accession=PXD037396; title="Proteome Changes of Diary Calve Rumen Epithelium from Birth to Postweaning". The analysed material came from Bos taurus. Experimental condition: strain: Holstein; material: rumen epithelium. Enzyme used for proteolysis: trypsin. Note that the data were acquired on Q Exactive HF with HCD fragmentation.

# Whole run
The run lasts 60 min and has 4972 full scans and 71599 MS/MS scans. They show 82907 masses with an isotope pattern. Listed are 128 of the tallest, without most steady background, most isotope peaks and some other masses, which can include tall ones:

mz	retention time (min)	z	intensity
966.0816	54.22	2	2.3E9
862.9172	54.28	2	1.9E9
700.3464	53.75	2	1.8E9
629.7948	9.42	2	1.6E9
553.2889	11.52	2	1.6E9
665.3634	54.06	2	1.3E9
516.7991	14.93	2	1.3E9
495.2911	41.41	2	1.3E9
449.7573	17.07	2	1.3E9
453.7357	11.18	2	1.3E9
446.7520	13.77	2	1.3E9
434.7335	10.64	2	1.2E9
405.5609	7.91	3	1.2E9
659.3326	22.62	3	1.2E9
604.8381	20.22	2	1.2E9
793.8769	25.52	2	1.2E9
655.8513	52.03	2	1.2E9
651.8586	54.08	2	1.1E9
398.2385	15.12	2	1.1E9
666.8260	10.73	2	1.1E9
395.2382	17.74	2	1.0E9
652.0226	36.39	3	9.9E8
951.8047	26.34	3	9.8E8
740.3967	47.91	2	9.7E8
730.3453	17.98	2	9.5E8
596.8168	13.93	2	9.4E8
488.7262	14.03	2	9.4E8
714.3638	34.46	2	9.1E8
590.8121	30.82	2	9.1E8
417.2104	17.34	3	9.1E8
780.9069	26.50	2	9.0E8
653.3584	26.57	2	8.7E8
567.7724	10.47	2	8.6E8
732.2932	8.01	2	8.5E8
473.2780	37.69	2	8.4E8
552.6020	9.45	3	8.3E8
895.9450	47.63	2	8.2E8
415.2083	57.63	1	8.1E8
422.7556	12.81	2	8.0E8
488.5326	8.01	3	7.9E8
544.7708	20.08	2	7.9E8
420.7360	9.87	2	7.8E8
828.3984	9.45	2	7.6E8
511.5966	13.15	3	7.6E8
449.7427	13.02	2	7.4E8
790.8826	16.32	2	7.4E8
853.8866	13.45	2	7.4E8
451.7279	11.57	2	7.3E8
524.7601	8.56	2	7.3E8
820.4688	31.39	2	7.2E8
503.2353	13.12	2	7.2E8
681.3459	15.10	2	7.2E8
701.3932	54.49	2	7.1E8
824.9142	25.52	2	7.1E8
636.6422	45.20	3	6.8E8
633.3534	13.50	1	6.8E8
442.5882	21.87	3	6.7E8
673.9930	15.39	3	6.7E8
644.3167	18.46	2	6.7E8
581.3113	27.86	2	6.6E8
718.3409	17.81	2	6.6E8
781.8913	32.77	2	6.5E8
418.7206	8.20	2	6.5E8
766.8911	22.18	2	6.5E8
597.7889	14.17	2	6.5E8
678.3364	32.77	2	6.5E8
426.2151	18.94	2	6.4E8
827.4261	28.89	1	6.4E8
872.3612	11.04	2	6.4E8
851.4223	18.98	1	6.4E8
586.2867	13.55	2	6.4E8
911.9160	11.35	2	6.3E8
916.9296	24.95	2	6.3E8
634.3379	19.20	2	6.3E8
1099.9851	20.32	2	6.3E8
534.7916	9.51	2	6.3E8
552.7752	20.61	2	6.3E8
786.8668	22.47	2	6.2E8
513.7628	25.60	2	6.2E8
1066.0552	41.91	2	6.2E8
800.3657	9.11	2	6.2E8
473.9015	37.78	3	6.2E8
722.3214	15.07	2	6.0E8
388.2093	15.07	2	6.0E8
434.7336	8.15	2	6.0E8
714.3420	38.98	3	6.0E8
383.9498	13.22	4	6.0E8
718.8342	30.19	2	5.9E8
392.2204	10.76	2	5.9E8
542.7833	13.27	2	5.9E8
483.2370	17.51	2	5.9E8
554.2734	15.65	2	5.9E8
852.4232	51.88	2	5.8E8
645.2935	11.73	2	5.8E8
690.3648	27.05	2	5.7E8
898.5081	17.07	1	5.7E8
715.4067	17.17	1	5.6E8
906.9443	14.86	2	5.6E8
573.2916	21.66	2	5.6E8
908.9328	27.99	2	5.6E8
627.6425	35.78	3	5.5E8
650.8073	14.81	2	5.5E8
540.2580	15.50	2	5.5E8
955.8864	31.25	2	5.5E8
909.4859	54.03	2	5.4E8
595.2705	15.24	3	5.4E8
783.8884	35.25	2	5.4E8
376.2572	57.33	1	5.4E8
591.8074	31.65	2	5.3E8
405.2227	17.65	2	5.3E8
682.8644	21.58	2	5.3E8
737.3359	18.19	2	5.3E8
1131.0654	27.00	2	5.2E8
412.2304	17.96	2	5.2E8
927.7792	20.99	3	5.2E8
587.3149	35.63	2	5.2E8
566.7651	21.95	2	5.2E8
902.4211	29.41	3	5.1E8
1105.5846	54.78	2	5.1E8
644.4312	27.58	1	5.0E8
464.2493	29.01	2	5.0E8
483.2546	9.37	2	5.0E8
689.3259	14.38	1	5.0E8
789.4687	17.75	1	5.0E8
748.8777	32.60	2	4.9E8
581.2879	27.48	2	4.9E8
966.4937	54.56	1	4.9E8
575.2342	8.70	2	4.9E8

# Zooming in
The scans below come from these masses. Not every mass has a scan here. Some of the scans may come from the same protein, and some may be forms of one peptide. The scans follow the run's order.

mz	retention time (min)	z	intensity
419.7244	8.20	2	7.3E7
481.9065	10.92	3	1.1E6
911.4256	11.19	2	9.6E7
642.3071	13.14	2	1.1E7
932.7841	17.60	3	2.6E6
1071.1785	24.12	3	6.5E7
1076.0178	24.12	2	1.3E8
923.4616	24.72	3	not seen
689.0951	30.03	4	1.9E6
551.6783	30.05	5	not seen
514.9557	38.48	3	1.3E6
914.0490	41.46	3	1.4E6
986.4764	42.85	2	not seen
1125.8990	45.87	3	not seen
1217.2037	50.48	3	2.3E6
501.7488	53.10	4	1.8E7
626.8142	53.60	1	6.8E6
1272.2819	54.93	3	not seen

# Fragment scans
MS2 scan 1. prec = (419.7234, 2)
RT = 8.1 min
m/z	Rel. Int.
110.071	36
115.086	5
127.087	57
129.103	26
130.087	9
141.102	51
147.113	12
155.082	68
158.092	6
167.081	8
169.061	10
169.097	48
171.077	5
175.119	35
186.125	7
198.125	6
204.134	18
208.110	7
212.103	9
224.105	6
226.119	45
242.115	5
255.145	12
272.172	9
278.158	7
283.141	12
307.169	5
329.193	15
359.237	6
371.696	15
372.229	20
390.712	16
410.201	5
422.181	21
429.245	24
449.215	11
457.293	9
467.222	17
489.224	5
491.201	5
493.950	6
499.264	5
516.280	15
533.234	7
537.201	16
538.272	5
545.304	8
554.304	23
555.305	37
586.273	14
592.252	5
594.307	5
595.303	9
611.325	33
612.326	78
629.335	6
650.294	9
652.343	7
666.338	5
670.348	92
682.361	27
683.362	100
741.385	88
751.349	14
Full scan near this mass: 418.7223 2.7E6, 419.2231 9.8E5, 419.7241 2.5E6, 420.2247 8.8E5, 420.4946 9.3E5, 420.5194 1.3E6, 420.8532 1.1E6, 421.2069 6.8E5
Best match: PAGPSGPAGK (almost certain)
Fragment assignments: 670.348 y8; 741.385 y9; 141.102 a2; 169.097 b2; 226.119 b3; 129.103 y1-H2O; 429.245 y5; 372.229 y4; 204.134 y2; 467.222 b6; 516.280 y6; 147.113 y1; 283.141 int. GPAG; 449.215 b6-H2O; 130.087 y1-NH3; 186.125 y2-H2O; 652.343 y8-H2O; 208.110 b3-H2O; 198.125 a3; 410.201 b5; 307.169 y7++; 242.115 int. GPS

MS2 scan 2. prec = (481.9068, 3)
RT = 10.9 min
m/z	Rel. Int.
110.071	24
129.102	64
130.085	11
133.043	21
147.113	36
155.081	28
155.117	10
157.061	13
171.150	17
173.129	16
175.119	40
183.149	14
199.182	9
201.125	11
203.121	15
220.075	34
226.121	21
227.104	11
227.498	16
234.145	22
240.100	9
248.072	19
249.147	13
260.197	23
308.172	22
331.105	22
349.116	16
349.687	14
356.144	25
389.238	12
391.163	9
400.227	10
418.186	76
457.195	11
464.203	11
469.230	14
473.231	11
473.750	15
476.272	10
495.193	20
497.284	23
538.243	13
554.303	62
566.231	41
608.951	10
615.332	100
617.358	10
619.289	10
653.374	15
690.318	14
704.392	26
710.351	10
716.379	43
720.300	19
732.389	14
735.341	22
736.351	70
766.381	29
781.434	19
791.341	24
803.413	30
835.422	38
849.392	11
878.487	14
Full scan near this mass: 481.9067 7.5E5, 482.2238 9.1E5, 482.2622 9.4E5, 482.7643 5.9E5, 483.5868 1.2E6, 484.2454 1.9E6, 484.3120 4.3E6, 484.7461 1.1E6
Best match: HGDQGAPGAVGPAGPR (almost certain)
Fragment assignments: 554.303 y6; 566.231 b6; 175.119 y1; 110.071 immonium H; 791.341 b9; 497.284 y5; 495.193 b5; 720.300 b8; 781.434 y9; 653.374 y7; 878.487 y10; 249.147 y5++; 400.227 y4

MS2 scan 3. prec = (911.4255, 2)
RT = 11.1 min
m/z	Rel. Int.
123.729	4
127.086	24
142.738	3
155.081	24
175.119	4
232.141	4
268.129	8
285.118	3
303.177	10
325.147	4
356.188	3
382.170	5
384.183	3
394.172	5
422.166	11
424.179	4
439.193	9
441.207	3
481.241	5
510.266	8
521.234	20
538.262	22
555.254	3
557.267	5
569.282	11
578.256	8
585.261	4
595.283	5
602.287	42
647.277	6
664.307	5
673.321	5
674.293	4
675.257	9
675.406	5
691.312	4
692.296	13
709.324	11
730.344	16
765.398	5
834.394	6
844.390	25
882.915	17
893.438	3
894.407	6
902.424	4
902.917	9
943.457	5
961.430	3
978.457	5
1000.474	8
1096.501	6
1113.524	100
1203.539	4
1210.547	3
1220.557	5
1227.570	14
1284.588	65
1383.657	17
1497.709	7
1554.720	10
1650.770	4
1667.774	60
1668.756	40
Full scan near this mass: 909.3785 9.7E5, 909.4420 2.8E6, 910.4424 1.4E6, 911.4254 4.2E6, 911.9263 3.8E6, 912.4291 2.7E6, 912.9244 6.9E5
Best match: GPP[Oxidation]GNVGNP[Oxidation]GVNGAP[Oxidation]GEAGR (more likely than not)
Fragment assignments: 1113.524 y12; 1284.588 y14; 1667.774 y18; 602.287 y6; 844.390 y9; 127.086 a2; 155.081 b2; 538.262 b6; 521.234 b6-NH3; 882.915 y19++; 1383.657 y15; 730.344 y8; 1227.570 y13; 692.296 b8-NH3; 422.166 b5-NH3; 709.324 b8; 1554.720 y17; 303.177 y3; 902.917 precursor-NH3++; 439.193 b5; 578.256 b7-NH3; 1000.474 y11; 510.266 a6; 268.129 b3; 1497.709 y16; 834.394 y18++; 1096.501 y12-NH3; 595.283 b7; 382.170 int. PP[Oxidation]GN; 943.457 y10; 978.457 b11; 557.267 y12++; 1220.557 b14; 481.241 int. PP[Oxidation]GNV; 673.321 y7; 175.119 y1; 691.312 b8-H2O; 902.424 precursor-H2O++; 585.261 y6-NH3; 232.141 y2; 1203.539 b14-NH3; 325.147 b4; 285.118 int. P[Oxidation]GN; 1210.547 y13-NH3; 441.207 int. P[Oxidation]GNVG; 555.254 int. P[Oxidation]GNVGN; 961.430 b11-NH3

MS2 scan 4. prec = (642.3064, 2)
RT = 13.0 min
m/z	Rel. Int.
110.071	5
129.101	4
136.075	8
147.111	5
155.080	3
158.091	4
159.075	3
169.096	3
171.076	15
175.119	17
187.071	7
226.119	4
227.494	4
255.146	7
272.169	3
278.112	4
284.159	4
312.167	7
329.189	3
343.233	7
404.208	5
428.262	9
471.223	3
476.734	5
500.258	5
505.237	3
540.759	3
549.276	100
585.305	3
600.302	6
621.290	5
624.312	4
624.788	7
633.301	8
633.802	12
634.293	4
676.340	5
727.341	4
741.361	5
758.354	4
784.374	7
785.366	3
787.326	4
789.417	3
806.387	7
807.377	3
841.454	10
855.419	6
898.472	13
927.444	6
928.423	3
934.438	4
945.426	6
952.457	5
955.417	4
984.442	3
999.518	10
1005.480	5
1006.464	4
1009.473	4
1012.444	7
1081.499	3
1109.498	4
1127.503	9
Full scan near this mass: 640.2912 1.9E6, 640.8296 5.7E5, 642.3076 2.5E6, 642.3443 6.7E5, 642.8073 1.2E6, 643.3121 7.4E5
Best match: no reliable match

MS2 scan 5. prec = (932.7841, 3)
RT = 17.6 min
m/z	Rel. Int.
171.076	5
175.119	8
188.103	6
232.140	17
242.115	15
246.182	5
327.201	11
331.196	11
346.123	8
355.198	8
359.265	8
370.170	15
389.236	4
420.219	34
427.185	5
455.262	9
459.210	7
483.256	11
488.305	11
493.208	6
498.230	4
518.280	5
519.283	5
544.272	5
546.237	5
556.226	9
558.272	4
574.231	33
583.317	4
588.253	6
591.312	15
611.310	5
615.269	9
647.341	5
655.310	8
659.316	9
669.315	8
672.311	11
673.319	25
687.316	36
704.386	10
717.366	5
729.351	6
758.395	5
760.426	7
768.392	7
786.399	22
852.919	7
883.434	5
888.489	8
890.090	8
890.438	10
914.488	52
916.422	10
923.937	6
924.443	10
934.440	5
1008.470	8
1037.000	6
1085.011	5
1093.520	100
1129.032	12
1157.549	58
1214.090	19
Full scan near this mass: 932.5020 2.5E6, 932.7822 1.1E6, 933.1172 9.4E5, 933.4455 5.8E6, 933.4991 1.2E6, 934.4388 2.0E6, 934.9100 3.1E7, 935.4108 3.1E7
Best match: GAP[Oxidation]GAIGAP[Oxidation]GPAGANGDRGEAGP[Oxidation]AGPAGPAGPR (less likely); GAP[Oxidation]GAIGAP[Oxidation]GPAGANGDRGEAGPAGPAGP[Oxidation]AGPR (less likely); GAP[Oxidation]GAIGAP[Oxidation]GPAGANGDRGEAGPAGP[Oxidation]AGPAGPR (less likely); GAP[Oxidation]GAIGAP[Oxidation]GPAGANGDRGEAGPAGPAGPAGP[Oxidation]R (less likely)
Same sequence; the site is what is uncertain.
Fragment assignments, assuming the first: 1093.520 y25++; 1157.549 y27++; 1214.090 y28++; 242.115 b3; 370.170 b5; 1129.032 y26++; 483.256 b6; 924.443 y21++; 455.262 a6; 175.119 y1; 355.198 int. P[Oxidation]GAI; 1008.470 y23++; 1037.000 y24++; 1085.011 y25-NH3++; 717.366 y16++; 611.310 b8; 583.317 a8

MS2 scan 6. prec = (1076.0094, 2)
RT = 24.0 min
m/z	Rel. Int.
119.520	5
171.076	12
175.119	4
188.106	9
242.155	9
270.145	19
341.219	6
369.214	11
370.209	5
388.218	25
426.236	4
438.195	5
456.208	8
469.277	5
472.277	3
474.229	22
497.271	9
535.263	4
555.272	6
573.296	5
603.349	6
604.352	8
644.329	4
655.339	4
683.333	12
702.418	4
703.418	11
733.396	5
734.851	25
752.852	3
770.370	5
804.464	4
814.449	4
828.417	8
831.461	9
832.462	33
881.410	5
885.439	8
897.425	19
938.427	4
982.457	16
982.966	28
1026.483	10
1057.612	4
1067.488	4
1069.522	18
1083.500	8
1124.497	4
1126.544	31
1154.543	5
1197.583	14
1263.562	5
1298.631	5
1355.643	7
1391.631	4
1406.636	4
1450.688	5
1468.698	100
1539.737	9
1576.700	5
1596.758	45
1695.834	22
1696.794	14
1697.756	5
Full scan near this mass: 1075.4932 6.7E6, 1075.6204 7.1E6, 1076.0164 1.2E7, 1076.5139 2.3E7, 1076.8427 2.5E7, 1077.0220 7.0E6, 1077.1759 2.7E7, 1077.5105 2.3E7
Best match: GEP[Oxidation]GVVGAP[Oxidation]GTAGPSGPSGLP[Oxidation]GER (more likely than not)
Fragment assignments: 1468.698 y16; 1596.758 y18; 1126.544 y12; 734.851 y16++; 474.229 y4; 1695.834 y19; 270.145 int. P[Oxidation]GV; 1069.522 y11; 1197.583 y13; 171.076 int. P[Oxidation]G; 683.333 b8; 369.214 int. P[Oxidation]GVV; 497.271 int. P[Oxidation]GVVGA; 1539.737 y17; 828.417 y8; 456.208 b5; 885.439 y9; 1355.643 y15; 555.272 b6; 1298.631 y14; 438.195 b5-H2O; 770.370 y17++; 1450.688 y16-H2O; 655.339 a8; 426.236 int. P[Oxidation]GVVG; 644.329 y6; 175.119 y1

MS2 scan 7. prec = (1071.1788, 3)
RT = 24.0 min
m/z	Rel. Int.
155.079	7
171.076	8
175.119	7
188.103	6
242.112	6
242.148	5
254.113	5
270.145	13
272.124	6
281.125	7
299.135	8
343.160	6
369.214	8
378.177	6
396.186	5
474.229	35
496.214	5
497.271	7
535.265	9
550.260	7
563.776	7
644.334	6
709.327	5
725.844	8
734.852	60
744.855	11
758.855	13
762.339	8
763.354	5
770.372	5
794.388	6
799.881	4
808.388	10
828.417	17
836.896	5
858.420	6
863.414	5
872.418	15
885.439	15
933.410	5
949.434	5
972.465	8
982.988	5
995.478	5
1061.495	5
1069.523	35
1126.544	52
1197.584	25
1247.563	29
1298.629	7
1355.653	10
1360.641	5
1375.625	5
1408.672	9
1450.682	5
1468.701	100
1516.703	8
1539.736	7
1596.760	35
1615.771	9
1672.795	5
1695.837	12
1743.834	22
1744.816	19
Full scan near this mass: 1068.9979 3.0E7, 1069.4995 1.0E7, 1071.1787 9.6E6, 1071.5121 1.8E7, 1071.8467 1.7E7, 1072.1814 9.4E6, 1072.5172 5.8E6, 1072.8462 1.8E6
Best match: GPSGPPGPDGNKGEP[Oxidation]GVVGAP[Oxidation]GTAGPSGPSGLP[Oxidation]GER (more likely than not)
Fragment assignments: 1468.701 y16; 734.852 y16++; 1126.544 y12; 474.229 y4; 1069.523 y11; 1596.760 y18; 1247.563 b14; 1197.584 y13; 1743.834 b20; 828.417 y8; 885.439 y9; 872.418 b20++; 270.145 int. P[Oxidation]GV; 758.855 b17++; 1695.837 y19; 1355.653 y15; 808.388 b18++; 1615.771 b18; 1408.672 y31++; 535.265 y11++; 299.135 b4; 762.339 b9; 171.076 int. P[Oxidation]G; 972.465 y10; 369.214 int. P[Oxidation]GVV; 1516.703 b17; 725.844 y16-H2O++; 155.079 b2; 563.776 y12++; 1298.629 y14; 1539.736 y17; 281.125 b4-H2O; 550.260 b7; 175.119 y1; 497.271 int. P[Oxidation]GVVGA; 644.334 y6; 272.124 int. P[Oxidation]GT; 242.112 b3; 378.177 b5-H2O; 343.160 int. AP[Oxidation]GT; 396.186 b5; 863.414 b20-H2O++; 982.988 y22++; 770.372 y17++; 1061.495 b12; 836.896 b19++; 1450.682 y16-H2O; 933.410 b11; 1672.795 b19; 709.327 b16++; 1360.641 b32-H2O++; 254.113 int. P[Oxidation]GT-H2O; 799.881 b18-NH3++

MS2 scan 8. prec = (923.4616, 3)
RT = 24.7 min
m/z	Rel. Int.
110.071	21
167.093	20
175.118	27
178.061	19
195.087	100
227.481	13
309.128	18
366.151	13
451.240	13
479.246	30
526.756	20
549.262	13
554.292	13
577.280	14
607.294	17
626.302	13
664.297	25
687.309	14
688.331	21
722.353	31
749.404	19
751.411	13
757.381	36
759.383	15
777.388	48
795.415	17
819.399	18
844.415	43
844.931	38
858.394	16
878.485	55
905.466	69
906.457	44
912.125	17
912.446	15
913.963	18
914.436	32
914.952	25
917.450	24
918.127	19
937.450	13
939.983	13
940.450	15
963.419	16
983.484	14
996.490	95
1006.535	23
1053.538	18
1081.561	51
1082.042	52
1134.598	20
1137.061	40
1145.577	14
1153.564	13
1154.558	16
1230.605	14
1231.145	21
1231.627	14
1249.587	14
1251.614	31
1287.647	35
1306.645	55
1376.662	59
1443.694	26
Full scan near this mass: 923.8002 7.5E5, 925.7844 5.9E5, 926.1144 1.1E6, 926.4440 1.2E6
Best match: GHNGLQGLP[Oxidation]GLAGHHGDQGAPGAVGPAGPR (about even)
Fragment assignments: 195.087 b2; 996.490 y22++; 878.485 y10; 1306.645 y15; 1081.561 y24++; 777.388 b8; 1137.061 y25-NH3++; 1287.647 y28++; 722.353 y16++; 479.246 b5; 175.118 y1; 1443.694 y16; 917.450 precursor-H2O+++; 1006.535 y12; 110.071 immonium H; 1134.598 y13; 167.093 a2; 749.404 a8; 309.128 b3; 819.399 y18++; 607.294 b6; 759.383 b8-H2O; 1145.577 y25++; 1231.627 y14-H2O; 1230.605 y27++; 937.450 b20-NH3++; 366.151 b4; 451.240 a5; 939.983 y21++

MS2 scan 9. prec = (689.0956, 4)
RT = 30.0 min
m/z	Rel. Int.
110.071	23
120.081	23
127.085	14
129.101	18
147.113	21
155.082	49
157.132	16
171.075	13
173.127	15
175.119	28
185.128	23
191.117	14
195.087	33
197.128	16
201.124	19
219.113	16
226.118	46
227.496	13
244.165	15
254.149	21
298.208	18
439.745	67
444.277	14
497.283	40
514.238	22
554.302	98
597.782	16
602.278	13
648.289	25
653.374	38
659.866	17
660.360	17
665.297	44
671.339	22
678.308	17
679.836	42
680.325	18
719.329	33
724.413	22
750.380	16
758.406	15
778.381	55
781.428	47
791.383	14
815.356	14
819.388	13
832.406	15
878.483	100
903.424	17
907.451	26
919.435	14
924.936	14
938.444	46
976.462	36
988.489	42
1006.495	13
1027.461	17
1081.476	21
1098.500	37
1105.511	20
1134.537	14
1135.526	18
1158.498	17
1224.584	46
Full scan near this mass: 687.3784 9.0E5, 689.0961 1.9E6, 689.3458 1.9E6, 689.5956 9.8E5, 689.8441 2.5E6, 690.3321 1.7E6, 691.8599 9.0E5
Against scan 2, this peptide measures about 1309.65 Da heavier. Recurring here: that scan's y1, y5, y6, y7, y9 and y10.
Best match: GHN[Deamidated]GLQGLPGLAGHHGDQGAPGAVGPAGPR (more likely than not)
Fragment assignments: 878.483 y10; 554.302 y6; 439.745 y10++; 778.381 b8; 155.082 int. PG; 781.428 y9; 938.444 b20++; 226.118 int. GAP; 665.297 b7; 988.489 y22++; 497.283 y5; 653.374 y7; 195.087 b2; 175.119 y1; 110.071 immonium H; 185.128 int. LA; 724.413 y8; 254.149 int. VGP; 157.132 int. LA-CO; 127.085 int. PG-CO; 819.388 y18++

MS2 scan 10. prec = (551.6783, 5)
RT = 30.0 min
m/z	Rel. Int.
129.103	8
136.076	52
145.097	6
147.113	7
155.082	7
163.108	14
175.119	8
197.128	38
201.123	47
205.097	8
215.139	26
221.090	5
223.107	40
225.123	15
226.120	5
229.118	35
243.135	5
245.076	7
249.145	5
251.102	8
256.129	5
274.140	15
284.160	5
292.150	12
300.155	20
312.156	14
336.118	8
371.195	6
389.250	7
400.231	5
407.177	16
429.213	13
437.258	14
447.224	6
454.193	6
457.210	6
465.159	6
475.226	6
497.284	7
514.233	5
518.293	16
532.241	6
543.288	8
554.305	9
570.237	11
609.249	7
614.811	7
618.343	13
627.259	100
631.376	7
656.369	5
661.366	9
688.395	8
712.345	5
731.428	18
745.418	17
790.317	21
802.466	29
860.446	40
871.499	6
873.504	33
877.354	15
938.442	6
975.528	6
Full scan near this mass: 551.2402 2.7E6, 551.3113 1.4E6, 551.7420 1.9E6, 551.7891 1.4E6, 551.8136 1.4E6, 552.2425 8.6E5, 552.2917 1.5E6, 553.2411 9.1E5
Best match: GHN[Deamidated]GLQGLPGLAGHHGDQGAPGAVGPAGPR via the M+1 peak (less likely)
Fragment assignments: 429.213 b9-H2O++; 554.305 y6; 175.119 y1; 497.284 y5; 938.442 b20++; 400.231 y4; 249.145 y5++

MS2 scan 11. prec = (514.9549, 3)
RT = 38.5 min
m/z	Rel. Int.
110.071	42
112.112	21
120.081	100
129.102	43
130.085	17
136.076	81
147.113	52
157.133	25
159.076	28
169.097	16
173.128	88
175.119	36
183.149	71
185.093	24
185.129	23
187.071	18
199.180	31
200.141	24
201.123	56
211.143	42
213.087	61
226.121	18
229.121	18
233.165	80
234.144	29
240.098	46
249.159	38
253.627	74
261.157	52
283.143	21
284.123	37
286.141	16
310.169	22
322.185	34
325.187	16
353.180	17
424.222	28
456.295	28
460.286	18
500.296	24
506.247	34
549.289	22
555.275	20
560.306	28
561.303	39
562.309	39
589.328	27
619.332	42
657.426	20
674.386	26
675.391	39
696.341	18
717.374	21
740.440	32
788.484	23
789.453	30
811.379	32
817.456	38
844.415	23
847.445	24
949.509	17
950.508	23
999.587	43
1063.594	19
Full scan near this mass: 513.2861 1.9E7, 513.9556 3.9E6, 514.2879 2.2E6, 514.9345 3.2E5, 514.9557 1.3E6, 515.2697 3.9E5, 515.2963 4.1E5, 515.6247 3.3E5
Best match: LFPDAPLSLEANKK (highly likely)
Fragment assignments: 120.081 immonium F; 233.165 a2; 261.157 b2; 147.113 y1; 129.102 y1-H2O; 999.587 y9; 284.123 int. PDA; 789.453 y7; 589.328 y5; 500.296 y9++; 460.286 y4; 130.085 y1-NH3

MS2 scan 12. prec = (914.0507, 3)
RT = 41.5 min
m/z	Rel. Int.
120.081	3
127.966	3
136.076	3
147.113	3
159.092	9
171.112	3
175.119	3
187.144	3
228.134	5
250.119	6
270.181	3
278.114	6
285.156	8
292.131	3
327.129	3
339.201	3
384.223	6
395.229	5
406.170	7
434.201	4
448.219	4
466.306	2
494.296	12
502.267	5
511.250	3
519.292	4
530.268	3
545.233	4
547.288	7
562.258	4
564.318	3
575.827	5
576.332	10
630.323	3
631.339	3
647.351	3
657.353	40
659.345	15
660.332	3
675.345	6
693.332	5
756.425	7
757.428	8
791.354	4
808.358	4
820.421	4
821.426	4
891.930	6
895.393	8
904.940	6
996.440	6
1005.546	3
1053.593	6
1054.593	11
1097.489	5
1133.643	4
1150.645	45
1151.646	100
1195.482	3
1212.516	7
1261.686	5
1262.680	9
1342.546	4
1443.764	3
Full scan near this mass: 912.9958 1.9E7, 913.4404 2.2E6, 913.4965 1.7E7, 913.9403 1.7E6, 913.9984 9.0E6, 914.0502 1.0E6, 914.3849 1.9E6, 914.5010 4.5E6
Best match: SPYGFHTASSC[Carbamidomethyl]FWDTTSDGTC[Carbamidomethyl]TVR (highly likely)
Fragment assignments: 159.092 immonium W; 895.393 y8; 1212.516 y11; 996.440 y9; 693.332 y6; 1097.489 y10; 1342.546 b12; 808.358 y7; 120.081 immonium F; 136.076 immonium Y; 1195.482 b11; 175.119 y1

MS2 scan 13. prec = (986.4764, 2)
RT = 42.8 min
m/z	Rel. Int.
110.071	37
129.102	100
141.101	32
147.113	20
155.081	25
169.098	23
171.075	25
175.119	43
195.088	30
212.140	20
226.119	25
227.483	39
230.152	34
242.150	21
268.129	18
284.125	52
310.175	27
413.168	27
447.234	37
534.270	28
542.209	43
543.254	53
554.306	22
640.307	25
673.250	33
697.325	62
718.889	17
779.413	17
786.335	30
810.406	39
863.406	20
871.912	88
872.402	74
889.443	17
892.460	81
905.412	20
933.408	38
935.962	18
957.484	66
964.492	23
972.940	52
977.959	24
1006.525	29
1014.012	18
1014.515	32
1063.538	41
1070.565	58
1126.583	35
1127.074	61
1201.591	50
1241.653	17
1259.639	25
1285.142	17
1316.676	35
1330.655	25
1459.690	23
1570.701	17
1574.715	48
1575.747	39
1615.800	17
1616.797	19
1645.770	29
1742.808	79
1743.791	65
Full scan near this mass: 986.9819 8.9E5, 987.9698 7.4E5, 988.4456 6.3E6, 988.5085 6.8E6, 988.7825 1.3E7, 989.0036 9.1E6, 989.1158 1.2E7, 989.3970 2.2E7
Best match: TKPADEEMLFIYSHYK (almost certain)
Fragment assignments: 129.102 y1-H2O; 871.912 y14++; 1742.808 y14; 957.484 y7; 697.325 y5; 1070.565 y8; 284.125 int. PAD; 1201.591 y9; 1574.715 y12; 542.209 int. PADEE; 810.406 y6; 447.234 y3; 110.071 immonium H; 230.152 b2; 673.250 int. PADEEM; 1645.770 y13; 534.270 y4; 413.168 int. PADE; 310.175 y2; 1330.655 y10; 977.959 precursor-NH3++; 1459.690 y11; 212.140 b2-H2O; 863.406 y14-NH3++; 147.113 y1; 935.962 y15++

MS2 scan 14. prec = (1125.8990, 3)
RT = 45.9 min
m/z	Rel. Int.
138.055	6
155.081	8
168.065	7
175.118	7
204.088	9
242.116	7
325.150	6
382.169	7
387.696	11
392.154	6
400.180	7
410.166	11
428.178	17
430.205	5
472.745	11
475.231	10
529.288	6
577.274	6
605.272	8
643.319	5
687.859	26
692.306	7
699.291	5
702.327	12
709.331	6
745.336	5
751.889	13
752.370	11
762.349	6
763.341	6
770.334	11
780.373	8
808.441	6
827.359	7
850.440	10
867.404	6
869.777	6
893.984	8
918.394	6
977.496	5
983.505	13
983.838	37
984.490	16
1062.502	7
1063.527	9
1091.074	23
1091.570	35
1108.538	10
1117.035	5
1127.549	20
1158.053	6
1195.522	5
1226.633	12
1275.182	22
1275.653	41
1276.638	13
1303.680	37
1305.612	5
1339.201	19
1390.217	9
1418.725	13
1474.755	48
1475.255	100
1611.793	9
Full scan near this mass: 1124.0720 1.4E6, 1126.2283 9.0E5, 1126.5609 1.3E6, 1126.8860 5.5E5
Best match: GPSGEP[Oxidation]GTAGPP[Oxidation]GTP[Oxidation]GPQGLLGAP[Oxidation]GFLGLP[Oxidation]GSRGER (less likely)
Fragment assignments: 1475.255 y31++ 13C; 1474.755 y31++; 1303.680 y27++; 1091.570 y22++ 13C; 687.859 y13++; 1091.074 y22++; 1275.182 y26++; 1339.201 y28++; 428.178 b5; 751.889 y15++; 1226.633 y25++; 472.745 y9++; 387.696 y7++; 770.334 b9; 410.166 b5-H2O; 155.081 b2; 175.118 y1; 242.116 b3; 827.359 b10; 400.180 a5; 325.150 int. GPP[Oxidation]G; 808.441 y16++; 529.288 y10++; 643.319 y6-H2O; 699.291 b8; 1195.522 b14; 430.205 int. SRGE

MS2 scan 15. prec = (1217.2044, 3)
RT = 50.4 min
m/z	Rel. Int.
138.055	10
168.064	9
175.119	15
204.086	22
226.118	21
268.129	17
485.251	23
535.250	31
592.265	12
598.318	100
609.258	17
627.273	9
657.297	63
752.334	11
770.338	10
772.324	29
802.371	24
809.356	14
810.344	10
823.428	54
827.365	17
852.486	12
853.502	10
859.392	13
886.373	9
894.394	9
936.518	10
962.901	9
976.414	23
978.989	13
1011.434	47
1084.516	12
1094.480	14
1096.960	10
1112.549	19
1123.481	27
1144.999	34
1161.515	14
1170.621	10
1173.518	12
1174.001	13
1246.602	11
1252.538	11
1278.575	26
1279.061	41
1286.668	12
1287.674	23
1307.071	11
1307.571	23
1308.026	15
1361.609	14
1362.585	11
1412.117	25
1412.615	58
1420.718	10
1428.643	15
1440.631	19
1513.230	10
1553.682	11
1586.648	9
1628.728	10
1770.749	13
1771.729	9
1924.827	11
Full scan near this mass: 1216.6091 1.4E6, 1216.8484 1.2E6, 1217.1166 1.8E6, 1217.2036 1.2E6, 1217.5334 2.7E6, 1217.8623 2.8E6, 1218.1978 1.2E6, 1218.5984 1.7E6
Best match: GSQGSQGPAGPP[Oxidation]GPP[Oxidation]GPP[Oxidation]GPPGPSGGGYEFGFDGDFYR (less likely)
Fragment assignments: 657.297 y5; 1412.615 y28++ 13C; 1011.434 y19++; 1144.999 y22++; 535.250 int. PP[Oxidation]GPP[Oxidation]G; 772.324 y6; 1123.481 y9; 1278.575 y25++; 1412.117 y28++; 976.414 y8; 1307.571 y26++ 13C; 485.251 y3; 226.118 int. GPA; 1440.631 y29++; 268.129 int. GPP[Oxidation]; 827.365 b10; 175.119 y1; 1361.609 b16; 809.356 b10-H2O; 1094.480 b13; 1770.749 y16; 1173.518 y23++; 1553.682 b18-H2O; 1307.071 y26++; 752.334 b9-H2O; 1252.538 y10; 1924.827 y18; 810.344 b10-NH3; 1628.728 b19; 770.338 b9; 1586.648 y14; 962.901 y18++

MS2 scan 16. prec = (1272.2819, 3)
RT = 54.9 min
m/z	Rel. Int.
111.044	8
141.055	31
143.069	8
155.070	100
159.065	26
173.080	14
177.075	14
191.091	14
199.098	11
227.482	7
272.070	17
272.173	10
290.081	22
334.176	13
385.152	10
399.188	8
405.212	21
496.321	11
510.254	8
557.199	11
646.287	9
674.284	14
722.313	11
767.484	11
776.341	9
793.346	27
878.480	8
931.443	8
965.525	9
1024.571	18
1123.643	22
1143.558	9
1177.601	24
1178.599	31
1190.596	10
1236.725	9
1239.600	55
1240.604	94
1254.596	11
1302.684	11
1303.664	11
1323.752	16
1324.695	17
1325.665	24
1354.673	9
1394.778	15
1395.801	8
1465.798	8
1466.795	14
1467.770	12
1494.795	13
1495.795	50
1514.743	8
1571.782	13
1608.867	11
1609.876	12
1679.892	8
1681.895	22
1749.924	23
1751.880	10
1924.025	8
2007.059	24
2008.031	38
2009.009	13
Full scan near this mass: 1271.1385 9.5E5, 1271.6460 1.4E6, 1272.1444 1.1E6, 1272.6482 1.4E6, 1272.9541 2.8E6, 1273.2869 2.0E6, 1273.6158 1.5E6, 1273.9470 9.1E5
Best match: EC[Carbamidomethyl]IDGVLGGEDYNQNNINQWTASIVEQSLAHLVK (highly likely)
Fragment assignments: 1123.643 y10; 290.081 b2; 1681.895 y15; 1024.571 y9; 272.070 b2-H2O; 1323.752 y12; 1394.778 y13; 674.284 b6; 557.199 b5-H2O; 767.484 y7; 496.321 y4; 385.152 b3-H2O; 1236.725 y11; 646.287 a6; 1924.025 y17; 1514.743 y27++

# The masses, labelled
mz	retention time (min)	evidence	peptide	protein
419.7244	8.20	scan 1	PAGPSGPAGK	COL1A2
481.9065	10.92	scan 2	HGDQGAPGAVGPAGPR	COL1A2
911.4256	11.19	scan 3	GPP[Oxidation]GNVGNP[Oxidation]GVNGAP[Oxidation]GEAGR (uncertain)	COL1A2, if the peptide is right
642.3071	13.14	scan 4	unknown	-
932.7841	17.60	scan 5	GAP[Oxidation]GAIGAP[Oxidation]GPAGANGDRGEAGP[Oxidation]AGPAGPAGPR (only a guess)	COL1A2, if the peptide is right
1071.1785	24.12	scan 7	GPSGPPGPDGNKGEP[Oxidation]GVVGAP[Oxidation]GTAGPSGPSGLP[Oxidation]GER (uncertain)	COL1A2, if the peptide is right
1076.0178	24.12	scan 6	GEP[Oxidation]GVVGAP[Oxidation]GTAGPSGPSGLP[Oxidation]GER (uncertain)	COL1A2, if the peptide is right
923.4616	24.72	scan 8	GHNGLQGLP[Oxidation]GLAGHHGDQGAPGAVGPAGPR (only a guess)	COL1A2, if the peptide is right
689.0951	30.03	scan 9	GHN[Deamidated]GLQGLPGLAGHHGDQGAPGAVGPAGPR (uncertain)	COL1A2, if the peptide is right
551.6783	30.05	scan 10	GHN[Deamidated]GLQGLPGLAGHHGDQGAPGAVGPAGPR via the M+1 peak (only a guess)	COL1A2, if the peptide is right
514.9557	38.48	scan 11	LFPDAPLSLEANKK	ILF3
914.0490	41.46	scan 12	SPYGFHTASSC[Carbamidomethyl]FWDTTSDGTC[Carbamidomethyl]TVR	a variant or close relative of DYNLT3
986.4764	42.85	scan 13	TKPADEEMLFIYSHYK	DBI
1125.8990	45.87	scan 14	GPSGEP[Oxidation]GTAGPP[Oxidation]GTP[Oxidation]GPQGLLGAP[Oxidation]GFLGLP[Oxidation]GSRGER (only a guess)	COL1A2, if the peptide is right
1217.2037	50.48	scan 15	GSQGSQGPAGPP[Oxidation]GPP[Oxidation]GPP[Oxidation]GPPGPSGGGYEFGFDGDFYR (only a guess)	COL1A2, if the peptide is right
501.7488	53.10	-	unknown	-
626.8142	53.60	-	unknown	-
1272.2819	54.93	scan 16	EC[Carbamidomethyl]IDGVLGGEDYNQNNINQWTASIVEQSLAHLVK	DYNLT3

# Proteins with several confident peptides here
- Scans 1 and 2: 2 peptides of Collagen alpha-2(I) chain (COL1A2, P02465). These scans cover residues 1036-1051 and 1053-1062 of its 1364 residues. Scans 3, 5, 6, 7, 8, 9, 10, 14 and 15 may belong here too.
- Scans 12 and 16: 2 peptides of Dynein light chain Tctex-type 3 (DYNLT3, A0AAA9THA9) or of its close relatives.